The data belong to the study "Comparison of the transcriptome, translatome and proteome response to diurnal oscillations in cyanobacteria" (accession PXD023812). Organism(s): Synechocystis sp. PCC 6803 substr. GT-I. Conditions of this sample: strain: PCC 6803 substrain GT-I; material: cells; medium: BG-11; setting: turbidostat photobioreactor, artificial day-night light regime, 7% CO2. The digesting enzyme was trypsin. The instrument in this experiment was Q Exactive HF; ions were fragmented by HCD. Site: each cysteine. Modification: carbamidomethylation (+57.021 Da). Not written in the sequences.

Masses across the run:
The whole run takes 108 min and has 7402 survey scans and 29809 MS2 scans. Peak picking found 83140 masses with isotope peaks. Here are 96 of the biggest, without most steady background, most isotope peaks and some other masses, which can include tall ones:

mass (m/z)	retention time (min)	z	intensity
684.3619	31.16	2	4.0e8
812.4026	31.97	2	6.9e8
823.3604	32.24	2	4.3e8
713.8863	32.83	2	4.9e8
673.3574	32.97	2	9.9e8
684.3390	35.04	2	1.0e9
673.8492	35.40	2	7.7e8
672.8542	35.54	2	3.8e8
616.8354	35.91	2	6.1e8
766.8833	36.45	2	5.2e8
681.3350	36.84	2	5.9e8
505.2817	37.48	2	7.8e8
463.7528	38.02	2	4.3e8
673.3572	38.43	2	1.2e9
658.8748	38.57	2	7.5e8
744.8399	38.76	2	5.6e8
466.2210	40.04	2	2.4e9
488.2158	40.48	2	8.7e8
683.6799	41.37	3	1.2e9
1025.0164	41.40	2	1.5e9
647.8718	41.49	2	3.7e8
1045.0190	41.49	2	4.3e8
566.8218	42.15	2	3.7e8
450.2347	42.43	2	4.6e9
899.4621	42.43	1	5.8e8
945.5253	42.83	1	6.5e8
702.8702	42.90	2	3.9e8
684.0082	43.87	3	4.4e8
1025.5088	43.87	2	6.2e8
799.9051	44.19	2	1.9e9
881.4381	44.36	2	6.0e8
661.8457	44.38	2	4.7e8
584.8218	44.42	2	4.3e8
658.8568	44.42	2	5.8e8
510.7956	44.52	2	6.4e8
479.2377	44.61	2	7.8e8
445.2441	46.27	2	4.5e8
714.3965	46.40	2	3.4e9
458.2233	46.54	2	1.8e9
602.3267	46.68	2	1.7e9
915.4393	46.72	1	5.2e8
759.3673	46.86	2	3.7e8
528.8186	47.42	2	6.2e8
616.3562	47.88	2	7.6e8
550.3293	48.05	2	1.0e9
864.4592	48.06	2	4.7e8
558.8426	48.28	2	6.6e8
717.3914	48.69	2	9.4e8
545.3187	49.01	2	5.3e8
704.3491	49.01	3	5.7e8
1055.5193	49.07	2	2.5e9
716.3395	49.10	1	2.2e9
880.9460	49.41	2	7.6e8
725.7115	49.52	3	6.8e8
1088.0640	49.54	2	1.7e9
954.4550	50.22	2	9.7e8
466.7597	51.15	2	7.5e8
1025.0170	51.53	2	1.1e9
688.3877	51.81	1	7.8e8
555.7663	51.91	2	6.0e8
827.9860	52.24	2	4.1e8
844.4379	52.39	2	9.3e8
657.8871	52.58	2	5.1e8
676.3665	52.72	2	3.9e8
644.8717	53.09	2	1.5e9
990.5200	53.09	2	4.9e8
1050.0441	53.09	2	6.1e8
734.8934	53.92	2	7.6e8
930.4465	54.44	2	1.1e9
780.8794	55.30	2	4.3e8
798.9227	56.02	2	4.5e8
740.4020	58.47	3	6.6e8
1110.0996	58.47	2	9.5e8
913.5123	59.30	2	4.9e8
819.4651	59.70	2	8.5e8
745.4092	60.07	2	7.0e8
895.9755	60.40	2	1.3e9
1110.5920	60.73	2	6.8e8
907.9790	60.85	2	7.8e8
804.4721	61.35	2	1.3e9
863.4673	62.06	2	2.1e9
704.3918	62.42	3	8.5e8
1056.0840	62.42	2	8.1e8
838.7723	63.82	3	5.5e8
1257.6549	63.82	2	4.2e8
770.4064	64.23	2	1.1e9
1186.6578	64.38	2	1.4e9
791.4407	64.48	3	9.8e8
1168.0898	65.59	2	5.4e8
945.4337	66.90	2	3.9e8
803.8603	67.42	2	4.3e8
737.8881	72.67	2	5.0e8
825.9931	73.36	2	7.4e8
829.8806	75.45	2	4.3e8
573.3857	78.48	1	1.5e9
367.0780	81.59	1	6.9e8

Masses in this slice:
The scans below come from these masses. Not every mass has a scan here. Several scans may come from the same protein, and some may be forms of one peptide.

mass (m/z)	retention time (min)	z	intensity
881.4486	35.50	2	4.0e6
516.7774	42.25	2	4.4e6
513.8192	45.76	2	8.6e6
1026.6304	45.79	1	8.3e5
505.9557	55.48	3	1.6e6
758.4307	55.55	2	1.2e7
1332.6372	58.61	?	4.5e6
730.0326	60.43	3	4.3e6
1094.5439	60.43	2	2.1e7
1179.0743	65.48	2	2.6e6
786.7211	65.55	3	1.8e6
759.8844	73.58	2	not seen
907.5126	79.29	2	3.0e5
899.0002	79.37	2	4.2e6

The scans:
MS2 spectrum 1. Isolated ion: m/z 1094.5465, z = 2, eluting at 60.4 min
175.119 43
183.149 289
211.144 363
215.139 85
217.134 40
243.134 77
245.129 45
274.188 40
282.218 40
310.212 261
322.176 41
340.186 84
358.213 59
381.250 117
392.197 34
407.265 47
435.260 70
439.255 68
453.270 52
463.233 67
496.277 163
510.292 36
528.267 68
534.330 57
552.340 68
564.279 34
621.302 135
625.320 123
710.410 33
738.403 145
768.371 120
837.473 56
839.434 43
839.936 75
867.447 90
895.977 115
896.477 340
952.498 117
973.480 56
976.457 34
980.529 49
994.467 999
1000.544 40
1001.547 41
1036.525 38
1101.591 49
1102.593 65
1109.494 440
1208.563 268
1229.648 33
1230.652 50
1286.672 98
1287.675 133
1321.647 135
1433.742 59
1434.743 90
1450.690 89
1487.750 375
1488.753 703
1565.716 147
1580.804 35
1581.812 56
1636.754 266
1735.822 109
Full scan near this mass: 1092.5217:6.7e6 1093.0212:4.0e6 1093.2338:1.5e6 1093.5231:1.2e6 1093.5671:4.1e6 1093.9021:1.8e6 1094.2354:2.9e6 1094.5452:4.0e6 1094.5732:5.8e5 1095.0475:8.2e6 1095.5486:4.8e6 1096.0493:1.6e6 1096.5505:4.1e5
Best hit: EIPIVADELVDPEFGTGCVK (99%)
Ions assigned:
int IP-CO 183.149
int IP 211.144
a_2+ 215.139
b_2+ 243.134
int PIV 310.212
b_3-H2O+ 322.176
b_3+ 340.186
int PIVA 381.250
b_4-H2O+ 435.260
b_4+ 453.270
y_4+ 463.233
int PIVAD 496.277
b_5-H2O+ 534.330
b_5+ 552.340
y_5+ 564.279
y_6+ 621.302
int PIVADE 625.320
a_7+ 710.410
b_7+ 738.403
y_7+ 768.371
b_8+ 867.447
y_18++ 973.480
y_9-H2O+ 976.457
b_9+ 980.529
y_9+ 994.467
y_10+ 1109.494
y_11+ 1208.563
y_12+ 1321.647
y_13+ 1450.690
y_14+ 1565.716
y_15+ 1636.754
y_16+ 1735.822

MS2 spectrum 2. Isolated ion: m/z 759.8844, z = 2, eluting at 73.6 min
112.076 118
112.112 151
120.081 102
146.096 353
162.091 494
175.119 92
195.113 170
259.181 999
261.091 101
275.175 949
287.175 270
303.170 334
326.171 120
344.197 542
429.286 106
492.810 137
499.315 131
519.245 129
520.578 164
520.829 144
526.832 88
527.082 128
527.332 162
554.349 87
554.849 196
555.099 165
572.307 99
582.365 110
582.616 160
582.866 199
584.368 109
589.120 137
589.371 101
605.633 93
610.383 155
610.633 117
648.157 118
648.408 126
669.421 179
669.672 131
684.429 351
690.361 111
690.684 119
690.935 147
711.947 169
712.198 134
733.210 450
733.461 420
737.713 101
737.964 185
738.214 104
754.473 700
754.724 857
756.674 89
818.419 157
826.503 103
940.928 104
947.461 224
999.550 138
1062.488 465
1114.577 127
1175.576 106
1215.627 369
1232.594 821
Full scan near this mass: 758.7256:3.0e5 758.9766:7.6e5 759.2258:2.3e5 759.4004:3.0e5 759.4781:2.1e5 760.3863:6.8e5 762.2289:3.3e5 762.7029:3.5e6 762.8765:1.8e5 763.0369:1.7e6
Best hit: [Delta:H(2)C(2)]-LFGLDEQEAAMLR (80%)
Ions assigned:
a_1+ 112.112
F immonium 120.081
y_1+ 175.119
a_2+ 259.181
b_2+ 287.175
b_3+ 344.197
b_5+ 572.307
y_6+ 690.361
y_7+ 818.419
y_8+ 947.461
y_9+ 1062.488
y_10+ 1175.576
y_11+ 1232.594

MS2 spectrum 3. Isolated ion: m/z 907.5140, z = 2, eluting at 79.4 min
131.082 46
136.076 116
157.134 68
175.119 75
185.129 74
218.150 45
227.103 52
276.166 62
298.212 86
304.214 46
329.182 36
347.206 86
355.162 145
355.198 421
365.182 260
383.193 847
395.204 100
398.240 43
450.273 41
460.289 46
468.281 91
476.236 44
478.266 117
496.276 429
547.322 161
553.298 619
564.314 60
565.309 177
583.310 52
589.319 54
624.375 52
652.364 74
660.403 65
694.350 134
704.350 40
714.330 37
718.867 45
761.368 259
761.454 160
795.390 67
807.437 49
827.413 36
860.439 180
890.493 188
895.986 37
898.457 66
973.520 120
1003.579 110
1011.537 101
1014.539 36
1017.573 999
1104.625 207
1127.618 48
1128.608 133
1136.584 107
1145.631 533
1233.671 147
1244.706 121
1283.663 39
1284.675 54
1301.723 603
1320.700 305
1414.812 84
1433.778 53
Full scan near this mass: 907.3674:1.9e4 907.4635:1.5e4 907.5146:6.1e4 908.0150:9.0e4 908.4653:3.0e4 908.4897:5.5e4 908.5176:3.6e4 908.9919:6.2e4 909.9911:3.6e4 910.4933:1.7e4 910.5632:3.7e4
Best hit: QSALLGVQPLLEGLGYR (99%)
Ions assigned:
Y immonium 136.076
y_1+ 175.119
b_4-NH3+ 383.193
y_3+ 395.204
int LGVQ 398.240
b_5-NH3+ 496.276
b_6-NH3+ 553.298
y_10-H2O++ 564.314
y_5+ 565.309
b_7-NH3+ 652.364
y_6+ 694.350
y_7+ 807.437
y_9+ 1017.573
y_10-H2O+ 1127.618
y_10-NH3+ 1128.608
y_10+ 1145.631
y_11+ 1244.706
y_12+ 1301.723
y_13+ 1414.812
Probable co-eluting peptide: AILAGELDDLPEQAFYLVGDIEEAK (3+), giving b_2+ 185.129, y_2+ 218.150, b_3+ 298.212, y_4+ 476.236, y_5+ 589.319, y_6+ 704.350, y_7+ 761.368, y_8+ 860.439, b_9+ 898.457, y_9+ 973.520, b_10+ 1011.537, y_10+ 1136.584

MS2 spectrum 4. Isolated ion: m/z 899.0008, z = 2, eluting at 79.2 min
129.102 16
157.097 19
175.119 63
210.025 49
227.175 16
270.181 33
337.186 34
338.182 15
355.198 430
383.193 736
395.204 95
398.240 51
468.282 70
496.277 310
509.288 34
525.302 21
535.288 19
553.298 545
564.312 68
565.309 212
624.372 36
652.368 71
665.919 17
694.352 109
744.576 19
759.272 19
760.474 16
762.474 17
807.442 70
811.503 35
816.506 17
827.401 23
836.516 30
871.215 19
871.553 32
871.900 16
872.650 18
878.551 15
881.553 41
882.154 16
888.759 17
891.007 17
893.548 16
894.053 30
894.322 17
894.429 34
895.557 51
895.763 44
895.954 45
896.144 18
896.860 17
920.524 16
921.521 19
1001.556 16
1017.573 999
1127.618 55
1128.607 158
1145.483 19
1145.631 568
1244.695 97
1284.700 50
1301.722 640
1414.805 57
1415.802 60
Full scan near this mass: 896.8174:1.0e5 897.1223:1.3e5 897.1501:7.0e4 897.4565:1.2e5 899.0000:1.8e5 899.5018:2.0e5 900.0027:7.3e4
Relative to scan 3, this peptide measures about 17.03 Da lighter. Recurring here: that scan's y_5+, y_6+, y_7+, y_9+, y_10+, y_11+, y_12+ and y_13+.
Best hit: [Gln->pyro-Glu]-QSALLGVQPLLEGLGYR (99%)
Ions assigned:
int GV-CO 129.102
int GV 157.097
y_1+ 175.119
int LL 227.175
int LGV 270.181
y_2+ 338.182
a_4+ 355.198
b_4+ 383.193
y_3+ 395.204
int LGVQ 398.240
a_5+ 468.282
b_5+ 496.277
y_9++ 509.288
a_6+ 525.302
b_6-H2O+ 535.288
b_6+ 553.298
y_10-H2O++ 564.312
y_5+ 565.309
a_7+ 624.372
b_7+ 652.368
y_6+ 694.352
y_7+ 807.442
y_8+ 920.524
y_8+ isotope 921.521
y_9+ 1017.573
y_10-H2O+ 1127.618
y_10-NH3+ 1128.607
y_10+ 1145.631
y_11+ 1244.695
y_12-NH3+ 1284.700
y_12+ 1301.722
y_13+ 1414.805
y_13+ isotope 1415.802

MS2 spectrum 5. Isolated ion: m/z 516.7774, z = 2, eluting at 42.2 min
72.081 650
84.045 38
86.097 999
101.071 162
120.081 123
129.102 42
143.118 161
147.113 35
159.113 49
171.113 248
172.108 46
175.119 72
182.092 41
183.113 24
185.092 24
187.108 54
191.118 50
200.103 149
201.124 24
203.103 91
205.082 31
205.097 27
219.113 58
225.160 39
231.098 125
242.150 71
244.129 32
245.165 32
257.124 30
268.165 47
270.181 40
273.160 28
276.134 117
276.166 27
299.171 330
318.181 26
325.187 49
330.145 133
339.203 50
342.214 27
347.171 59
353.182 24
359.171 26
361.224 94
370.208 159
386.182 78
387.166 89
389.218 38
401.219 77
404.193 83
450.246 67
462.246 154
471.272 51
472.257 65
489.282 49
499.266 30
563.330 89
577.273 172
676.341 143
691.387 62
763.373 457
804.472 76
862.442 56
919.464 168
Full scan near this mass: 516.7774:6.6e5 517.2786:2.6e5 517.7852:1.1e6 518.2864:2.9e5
Best hit: LGVSVDWTR (99%)
Ions assigned:
V immonium 72.081
L/I immonium 86.097
a_2+ 143.118
int VS-CO 159.113
b_2+ 171.113
y_1+ 175.119
int VS 187.108
int GVS 244.129
b_3+ 270.181
y_2+ 276.166
b_4-H2O+ 339.203
y_3+ 462.246
y_4+ 577.273
y_5+ 676.341
y_6+ 763.373
y_7+ 862.442
y_8+ 919.464

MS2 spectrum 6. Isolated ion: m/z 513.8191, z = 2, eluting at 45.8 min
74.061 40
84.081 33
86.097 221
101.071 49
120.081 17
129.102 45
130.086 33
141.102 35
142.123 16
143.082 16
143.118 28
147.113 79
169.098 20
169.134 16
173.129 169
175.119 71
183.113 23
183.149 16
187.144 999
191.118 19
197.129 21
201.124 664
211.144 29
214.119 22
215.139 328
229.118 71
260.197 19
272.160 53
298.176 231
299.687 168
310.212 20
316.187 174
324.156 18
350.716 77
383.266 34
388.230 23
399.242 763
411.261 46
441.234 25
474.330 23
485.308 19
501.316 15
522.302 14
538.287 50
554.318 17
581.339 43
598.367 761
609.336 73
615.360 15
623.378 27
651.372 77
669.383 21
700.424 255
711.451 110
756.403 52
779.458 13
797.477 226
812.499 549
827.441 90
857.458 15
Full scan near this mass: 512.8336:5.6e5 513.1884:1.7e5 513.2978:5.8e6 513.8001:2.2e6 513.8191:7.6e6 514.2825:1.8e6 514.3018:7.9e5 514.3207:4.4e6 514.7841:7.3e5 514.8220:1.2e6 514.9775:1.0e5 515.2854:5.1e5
Best hit: TITLPLVNR (99%)
Ions assigned:
a_1+ 74.061
L/I immonium 86.097
y_1+ 175.119
int LP-CO 183.149
a_2+ 187.144
b_2-H2O+ 197.129
int LP 211.144
int VN 214.119
b_2+ 215.139
b_3-H2O+ 298.176
y_5++ 299.687
int PLV 310.212
b_3+ 316.187
y_3+ 388.230
b_4-H2O+ 411.261
y_4+ 501.316
y_5-NH3+ 581.339
y_5+ 598.367
y_6+ 711.451
y_7+ 812.499
Probable co-eluting peptide: SLAFSLAYR (2+), giving b_2+ 201.124, b_3+ 272.160, y_4+ 522.302, y_5+ 609.336, y_6+ 756.403, y_7+ 827.441

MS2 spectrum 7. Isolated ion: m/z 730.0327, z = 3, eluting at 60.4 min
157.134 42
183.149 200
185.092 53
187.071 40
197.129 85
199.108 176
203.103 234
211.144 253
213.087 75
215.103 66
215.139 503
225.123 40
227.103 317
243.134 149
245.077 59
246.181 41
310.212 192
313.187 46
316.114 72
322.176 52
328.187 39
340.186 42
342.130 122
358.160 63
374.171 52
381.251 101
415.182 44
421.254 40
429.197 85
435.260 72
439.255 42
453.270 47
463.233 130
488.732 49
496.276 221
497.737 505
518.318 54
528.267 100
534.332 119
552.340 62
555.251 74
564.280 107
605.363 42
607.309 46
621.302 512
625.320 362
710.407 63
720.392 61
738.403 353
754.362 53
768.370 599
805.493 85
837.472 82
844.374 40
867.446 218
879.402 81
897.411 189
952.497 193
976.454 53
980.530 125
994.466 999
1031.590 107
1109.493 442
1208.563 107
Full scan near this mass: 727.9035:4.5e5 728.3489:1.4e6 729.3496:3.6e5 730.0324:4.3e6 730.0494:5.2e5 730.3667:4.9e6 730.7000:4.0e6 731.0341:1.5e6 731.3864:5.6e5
Same neutral mass as scan 1, in a different charge state and at about the same time. Shared peaks include scan 1's b_9+, y_4+, y_5+, y_6+, y_7+, y_9+, y_10+ and y_11+.
Best hit: EIPIVADELVDPEFGTGCVK (99%)
Ions assigned:
int IP-CO 183.149
int DP-CO 185.092
int AD 187.071
int PE-CO 199.108
int IP 211.144
int DP 213.087
int VD 215.103
a_2+ 215.139
b_2-H2O+ 225.123
int PE 227.103
b_2+ 243.134
int DE 245.077
y_2+ 246.181
int PIV 310.212
int ADE 316.114
b_3-H2O+ 322.176
int LVD 328.187
b_3+ 340.186
int DPE 342.130
int DEL 358.160
int PEF 374.171
int PIVA 381.251
int VADE 415.182
int ADEL 429.197
b_4-H2O+ 435.260
b_4+ 453.270
y_4+ 463.233
y_9-H2O++ 488.732
int PIVAD 496.276
y_9++ 497.737
b_5-H2O+ 534.332
b_5+ 552.340
y_10++ 555.251
y_5+ 564.280
b_6-H2O+ 605.363
y_6+ 621.302
int PIVADE 625.320
a_7+ 710.407
b_7-H2O+ 720.392
b_7+ 738.403
y_7+ 768.370
b_8+ 867.446
y_8-H2O+ 879.402
y_8+ 897.411
y_9-H2O+ 976.454
b_9+ 980.530
y_9+ 994.466
y_10+ 1109.493
y_11+ 1208.563

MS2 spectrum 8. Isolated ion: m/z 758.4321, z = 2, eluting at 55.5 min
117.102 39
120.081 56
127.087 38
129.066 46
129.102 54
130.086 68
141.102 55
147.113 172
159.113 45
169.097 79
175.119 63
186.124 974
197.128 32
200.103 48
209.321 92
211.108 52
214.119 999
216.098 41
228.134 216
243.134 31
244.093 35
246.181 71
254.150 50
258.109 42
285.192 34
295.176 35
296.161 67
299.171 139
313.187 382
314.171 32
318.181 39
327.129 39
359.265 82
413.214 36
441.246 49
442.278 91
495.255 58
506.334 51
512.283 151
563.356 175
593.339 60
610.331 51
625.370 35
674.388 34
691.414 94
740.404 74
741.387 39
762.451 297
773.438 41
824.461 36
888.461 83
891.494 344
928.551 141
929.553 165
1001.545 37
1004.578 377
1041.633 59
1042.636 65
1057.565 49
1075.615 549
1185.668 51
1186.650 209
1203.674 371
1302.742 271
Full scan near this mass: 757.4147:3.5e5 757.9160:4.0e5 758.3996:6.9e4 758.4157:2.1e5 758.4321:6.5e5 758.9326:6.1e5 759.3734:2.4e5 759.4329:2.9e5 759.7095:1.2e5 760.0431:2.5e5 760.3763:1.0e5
Best hit: NVVQALEAQGFLVK (99%)
Ions assigned:
F immonium 120.081
y_1-H2O+ 129.102
y_1-NH3+ 130.086
y_1+ 147.113
a_2+ 186.124
int QA 200.103
b_2+ 214.119
int VQ 228.134
int LE 243.134
y_2+ 246.181
a_3+ 285.192
b_3-H2O+ 295.176
b_3-NH3+ 296.161
int VQA 299.171
b_3+ 313.187
int ALE 314.171
int GFL 318.181
y_3+ 359.265
b_4+ 441.246
b_5-NH3+ 495.255
y_4+ 506.334
b_5+ 512.283
y_5+ 563.356
y_11-H2O++ 593.339
b_6+ 625.370
y_6-NH3+ 674.388
y_6+ 691.414
y_7+ 762.451
y_8+ 891.494
y_9+ 1004.578
y_10+ 1075.615
y_11-H2O+ 1185.668
y_11-NH3+ 1186.650
y_11+ 1203.674
y_12+ 1302.742
Probable co-eluting peptide: SVCEPMQTGITAIDAM[Oxidation]IPIGR (3+), giving y_1+ 175.119, y_4+ 442.278, y_7+ 773.438, y_8+ 888.461, y_9+ 1001.545

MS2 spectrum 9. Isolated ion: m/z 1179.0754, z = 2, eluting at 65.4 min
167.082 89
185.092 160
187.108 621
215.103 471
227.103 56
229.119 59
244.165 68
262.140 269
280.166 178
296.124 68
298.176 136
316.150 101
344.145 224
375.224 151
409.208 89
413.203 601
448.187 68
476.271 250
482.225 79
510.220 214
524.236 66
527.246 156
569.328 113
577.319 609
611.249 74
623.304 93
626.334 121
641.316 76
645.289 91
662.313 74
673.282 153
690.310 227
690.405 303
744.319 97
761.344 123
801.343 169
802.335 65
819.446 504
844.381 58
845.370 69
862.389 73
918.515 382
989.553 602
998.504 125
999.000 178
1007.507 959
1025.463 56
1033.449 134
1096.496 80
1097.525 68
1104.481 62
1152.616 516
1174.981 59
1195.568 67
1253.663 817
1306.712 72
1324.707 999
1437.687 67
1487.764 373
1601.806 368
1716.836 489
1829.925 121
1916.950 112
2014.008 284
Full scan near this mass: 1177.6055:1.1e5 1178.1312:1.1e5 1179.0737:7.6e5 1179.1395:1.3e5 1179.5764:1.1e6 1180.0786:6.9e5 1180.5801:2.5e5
Best hit: DVEPSLDNYATYAVEITTIDK (99%)
Ions assigned:
int PS-H2O 167.082
int PS 185.092
a_2+ 187.108
b_2+ 215.103
int EP 227.103
int VE 229.119
y_2+ 262.140
int PSL-H2O 280.166
int PSL 298.176
a_3+ 316.150
b_3+ 344.145
y_3+ 375.224
int VEPS 413.203
y_4+ 476.271
b_5-H2O+ 510.220
int PSLDN 527.246
y_5+ 577.319
b_6-H2O+ 623.304
b_6+ 641.316
int PSLDNY 690.310
y_6+ 690.405
y_7+ 819.446
y_8+ 918.515
y_9+ 989.553
y_18-H2O++ 998.504
y_18-NH3++ 999.000
y_18++ 1007.507
b_9+ 1033.449
b_10+ 1104.481
y_10+ 1152.616
y_11+ 1253.663
y_12+ 1324.707
y_13+ 1487.764
y_14+ 1601.806
y_15+ 1716.836
y_16+ 1829.925
y_17+ 1916.950
y_18+ 2014.008

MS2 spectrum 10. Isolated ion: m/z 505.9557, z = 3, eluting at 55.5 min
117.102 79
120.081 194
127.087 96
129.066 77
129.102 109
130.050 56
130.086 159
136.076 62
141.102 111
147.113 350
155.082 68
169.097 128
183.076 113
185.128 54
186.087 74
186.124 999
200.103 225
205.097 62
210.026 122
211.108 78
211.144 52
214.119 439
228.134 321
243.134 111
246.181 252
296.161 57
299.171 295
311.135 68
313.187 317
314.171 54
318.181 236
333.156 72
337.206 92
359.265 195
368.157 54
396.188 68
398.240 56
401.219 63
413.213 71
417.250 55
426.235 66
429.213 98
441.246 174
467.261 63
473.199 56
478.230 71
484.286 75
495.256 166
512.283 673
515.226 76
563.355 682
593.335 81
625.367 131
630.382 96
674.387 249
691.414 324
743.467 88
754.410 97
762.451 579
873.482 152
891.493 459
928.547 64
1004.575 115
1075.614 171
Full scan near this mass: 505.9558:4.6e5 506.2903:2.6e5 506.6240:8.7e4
The same neutral mass as scan 8, in a different charge state and at about the same time. Shared peaks include scan 8's y_2+, y_3+, y_5+, y_6+, y_7+, y_8+, y_9+ and y_10+.
Best hit: NVVQALEAQGFLVK (99%)
Ions assigned:
F immonium 120.081
y_1-H2O+ 129.102
y_1-NH3+ 130.086
y_1+ 147.113
int AL 185.128
int QG 186.087
a_2+ 186.124
int QA 200.103
int GF 205.097
b_2+ 214.119
int VQ 228.134
int LE 243.134
y_2+ 246.181
b_3-NH3+ 296.161
int VQA 299.171
b_3+ 313.187
int ALE 314.171
int GFL 318.181
int QGF 333.156
y_3+ 359.265
int VVQA 398.240
int GFLV 417.250
b_4+ 441.246
a_5+ 484.286
b_5-NH3+ 495.256
b_5+ 512.283
y_5+ 563.355
y_11-H2O++ 593.335
b_6+ 625.367
y_6-NH3+ 674.387
y_6+ 691.414
b_7+ 754.410
y_7+ 762.451
y_8-H2O+ 873.482
y_8+ 891.493
y_9+ 1004.575
y_10+ 1075.614

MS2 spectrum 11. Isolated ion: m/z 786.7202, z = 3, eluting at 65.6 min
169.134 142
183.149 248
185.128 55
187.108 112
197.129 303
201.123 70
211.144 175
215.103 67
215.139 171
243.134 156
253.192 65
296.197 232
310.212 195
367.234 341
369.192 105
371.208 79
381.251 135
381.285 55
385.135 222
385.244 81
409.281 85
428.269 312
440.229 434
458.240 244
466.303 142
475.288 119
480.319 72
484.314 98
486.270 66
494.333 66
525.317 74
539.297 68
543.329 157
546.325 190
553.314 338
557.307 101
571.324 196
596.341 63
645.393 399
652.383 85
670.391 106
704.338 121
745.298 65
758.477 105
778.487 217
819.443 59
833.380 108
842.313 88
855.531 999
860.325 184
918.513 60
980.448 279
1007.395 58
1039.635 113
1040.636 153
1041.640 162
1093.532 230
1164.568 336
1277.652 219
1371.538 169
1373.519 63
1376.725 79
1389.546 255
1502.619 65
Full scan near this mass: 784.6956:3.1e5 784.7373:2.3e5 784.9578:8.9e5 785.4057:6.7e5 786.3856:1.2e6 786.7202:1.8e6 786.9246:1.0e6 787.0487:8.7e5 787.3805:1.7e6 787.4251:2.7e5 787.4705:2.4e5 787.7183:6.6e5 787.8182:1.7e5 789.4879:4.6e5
Best hit: DVEPSLDNYATYAVEITTIDK via the M+1 peak (60%)
Ions assigned:
a_2+ 187.108
b_2+ 215.103
y_9-H2O++ 486.270
y_7+ 819.443
y_8+ 918.513

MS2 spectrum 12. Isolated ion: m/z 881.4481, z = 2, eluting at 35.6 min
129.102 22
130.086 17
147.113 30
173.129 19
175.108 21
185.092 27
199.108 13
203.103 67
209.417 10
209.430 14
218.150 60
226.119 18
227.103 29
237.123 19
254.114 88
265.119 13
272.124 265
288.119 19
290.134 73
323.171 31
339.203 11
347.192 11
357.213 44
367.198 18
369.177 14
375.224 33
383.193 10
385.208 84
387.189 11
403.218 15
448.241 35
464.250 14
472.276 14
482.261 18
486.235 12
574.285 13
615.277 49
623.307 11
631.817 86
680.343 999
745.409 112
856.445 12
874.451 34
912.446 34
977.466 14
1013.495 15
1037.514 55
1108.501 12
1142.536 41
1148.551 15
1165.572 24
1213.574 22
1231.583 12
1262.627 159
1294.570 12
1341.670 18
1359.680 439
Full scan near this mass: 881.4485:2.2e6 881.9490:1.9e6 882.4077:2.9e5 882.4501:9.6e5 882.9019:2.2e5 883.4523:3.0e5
Best hit: TTSLPPQYEPTVTEAK (99%)
Ions assigned:
y_1-H2O+ 129.102
y_1-NH3+ 130.086
y_1+ 147.113
a_2+ 175.108
b_2-H2O+ 185.092
int PT 199.108
b_2+ 203.103
y_2+ 218.150
int PQ 226.119
int EP 227.103
b_3-H2O+ 272.124
b_3+ 290.134
int PPQ 323.171
y_3+ 347.192
a_4+ 375.224
b_4-H2O+ 385.208
b_4+ 403.218
y_4+ 448.241
b_5-H2O+ 482.261
int PPQY 486.235
y_10-H2O++ 574.285
int PPQYE 615.277
y_11-NH3++ 623.307
y_11++ 631.817
y_12++ 680.343
y_7+ 745.409
y_8-H2O+ 856.445
y_8+ 874.451
y_9+ 1037.514
y_10-NH3+ 1148.551
y_10+ 1165.572
y_11+ 1262.627
y_12-H2O+ 1341.670
y_12+ 1359.680

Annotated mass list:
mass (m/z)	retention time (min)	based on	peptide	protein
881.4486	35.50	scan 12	TTSLPPQYEPTVTEAK	valS
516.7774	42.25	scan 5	LGVSVDWTR	valS
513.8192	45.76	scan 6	TITLPLVNR	valS
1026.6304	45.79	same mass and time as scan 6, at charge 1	TITLPLVNR	valS
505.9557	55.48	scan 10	NVVQALEAQGFLVK	valS
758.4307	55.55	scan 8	NVVQALEAQGFLVK	valS
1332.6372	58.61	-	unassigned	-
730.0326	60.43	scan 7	EIPIVADELVDPEFGTGCVK	valS
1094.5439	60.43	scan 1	EIPIVADELVDPEFGTGCVK	valS
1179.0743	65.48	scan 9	DVEPSLDNYATYAVEITTIDK	Sll1456 protein (P73445)
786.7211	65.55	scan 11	DVEPSLDNYATYAVEITTIDK via the M+1 peak (uncertain)	Sll1456 protein (P73445), if the peptide is right
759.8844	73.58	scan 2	[Delta:H(2)C(2)]-LFGLDEQEAAMLR (uncertain)	Sll1456 protein (P73445), if the peptide is right
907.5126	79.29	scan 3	QSALLGVQPLLEGLGYR	Sll1456 protein (P73445)
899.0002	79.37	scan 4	[Gln->pyro-Glu]-QSALLGVQPLLEGLGYR	Sll1456 protein (P73445)

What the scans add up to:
- Scans 1, 5, 6, 7, 8, 10 and 12: 5 peptides of Valine--tRNA ligase (valS, Q55522). These scans cover residues 2-17, 135-143, 246-274 and 322-335 of its 910 residues.
- Scans 3, 4 and 9: 2 peptides of Sll1456 protein (sll1456, P73445). These scans cover residues 203-223 and 273-289 of its 302 residues. Scans 2 and 11 may belong here too.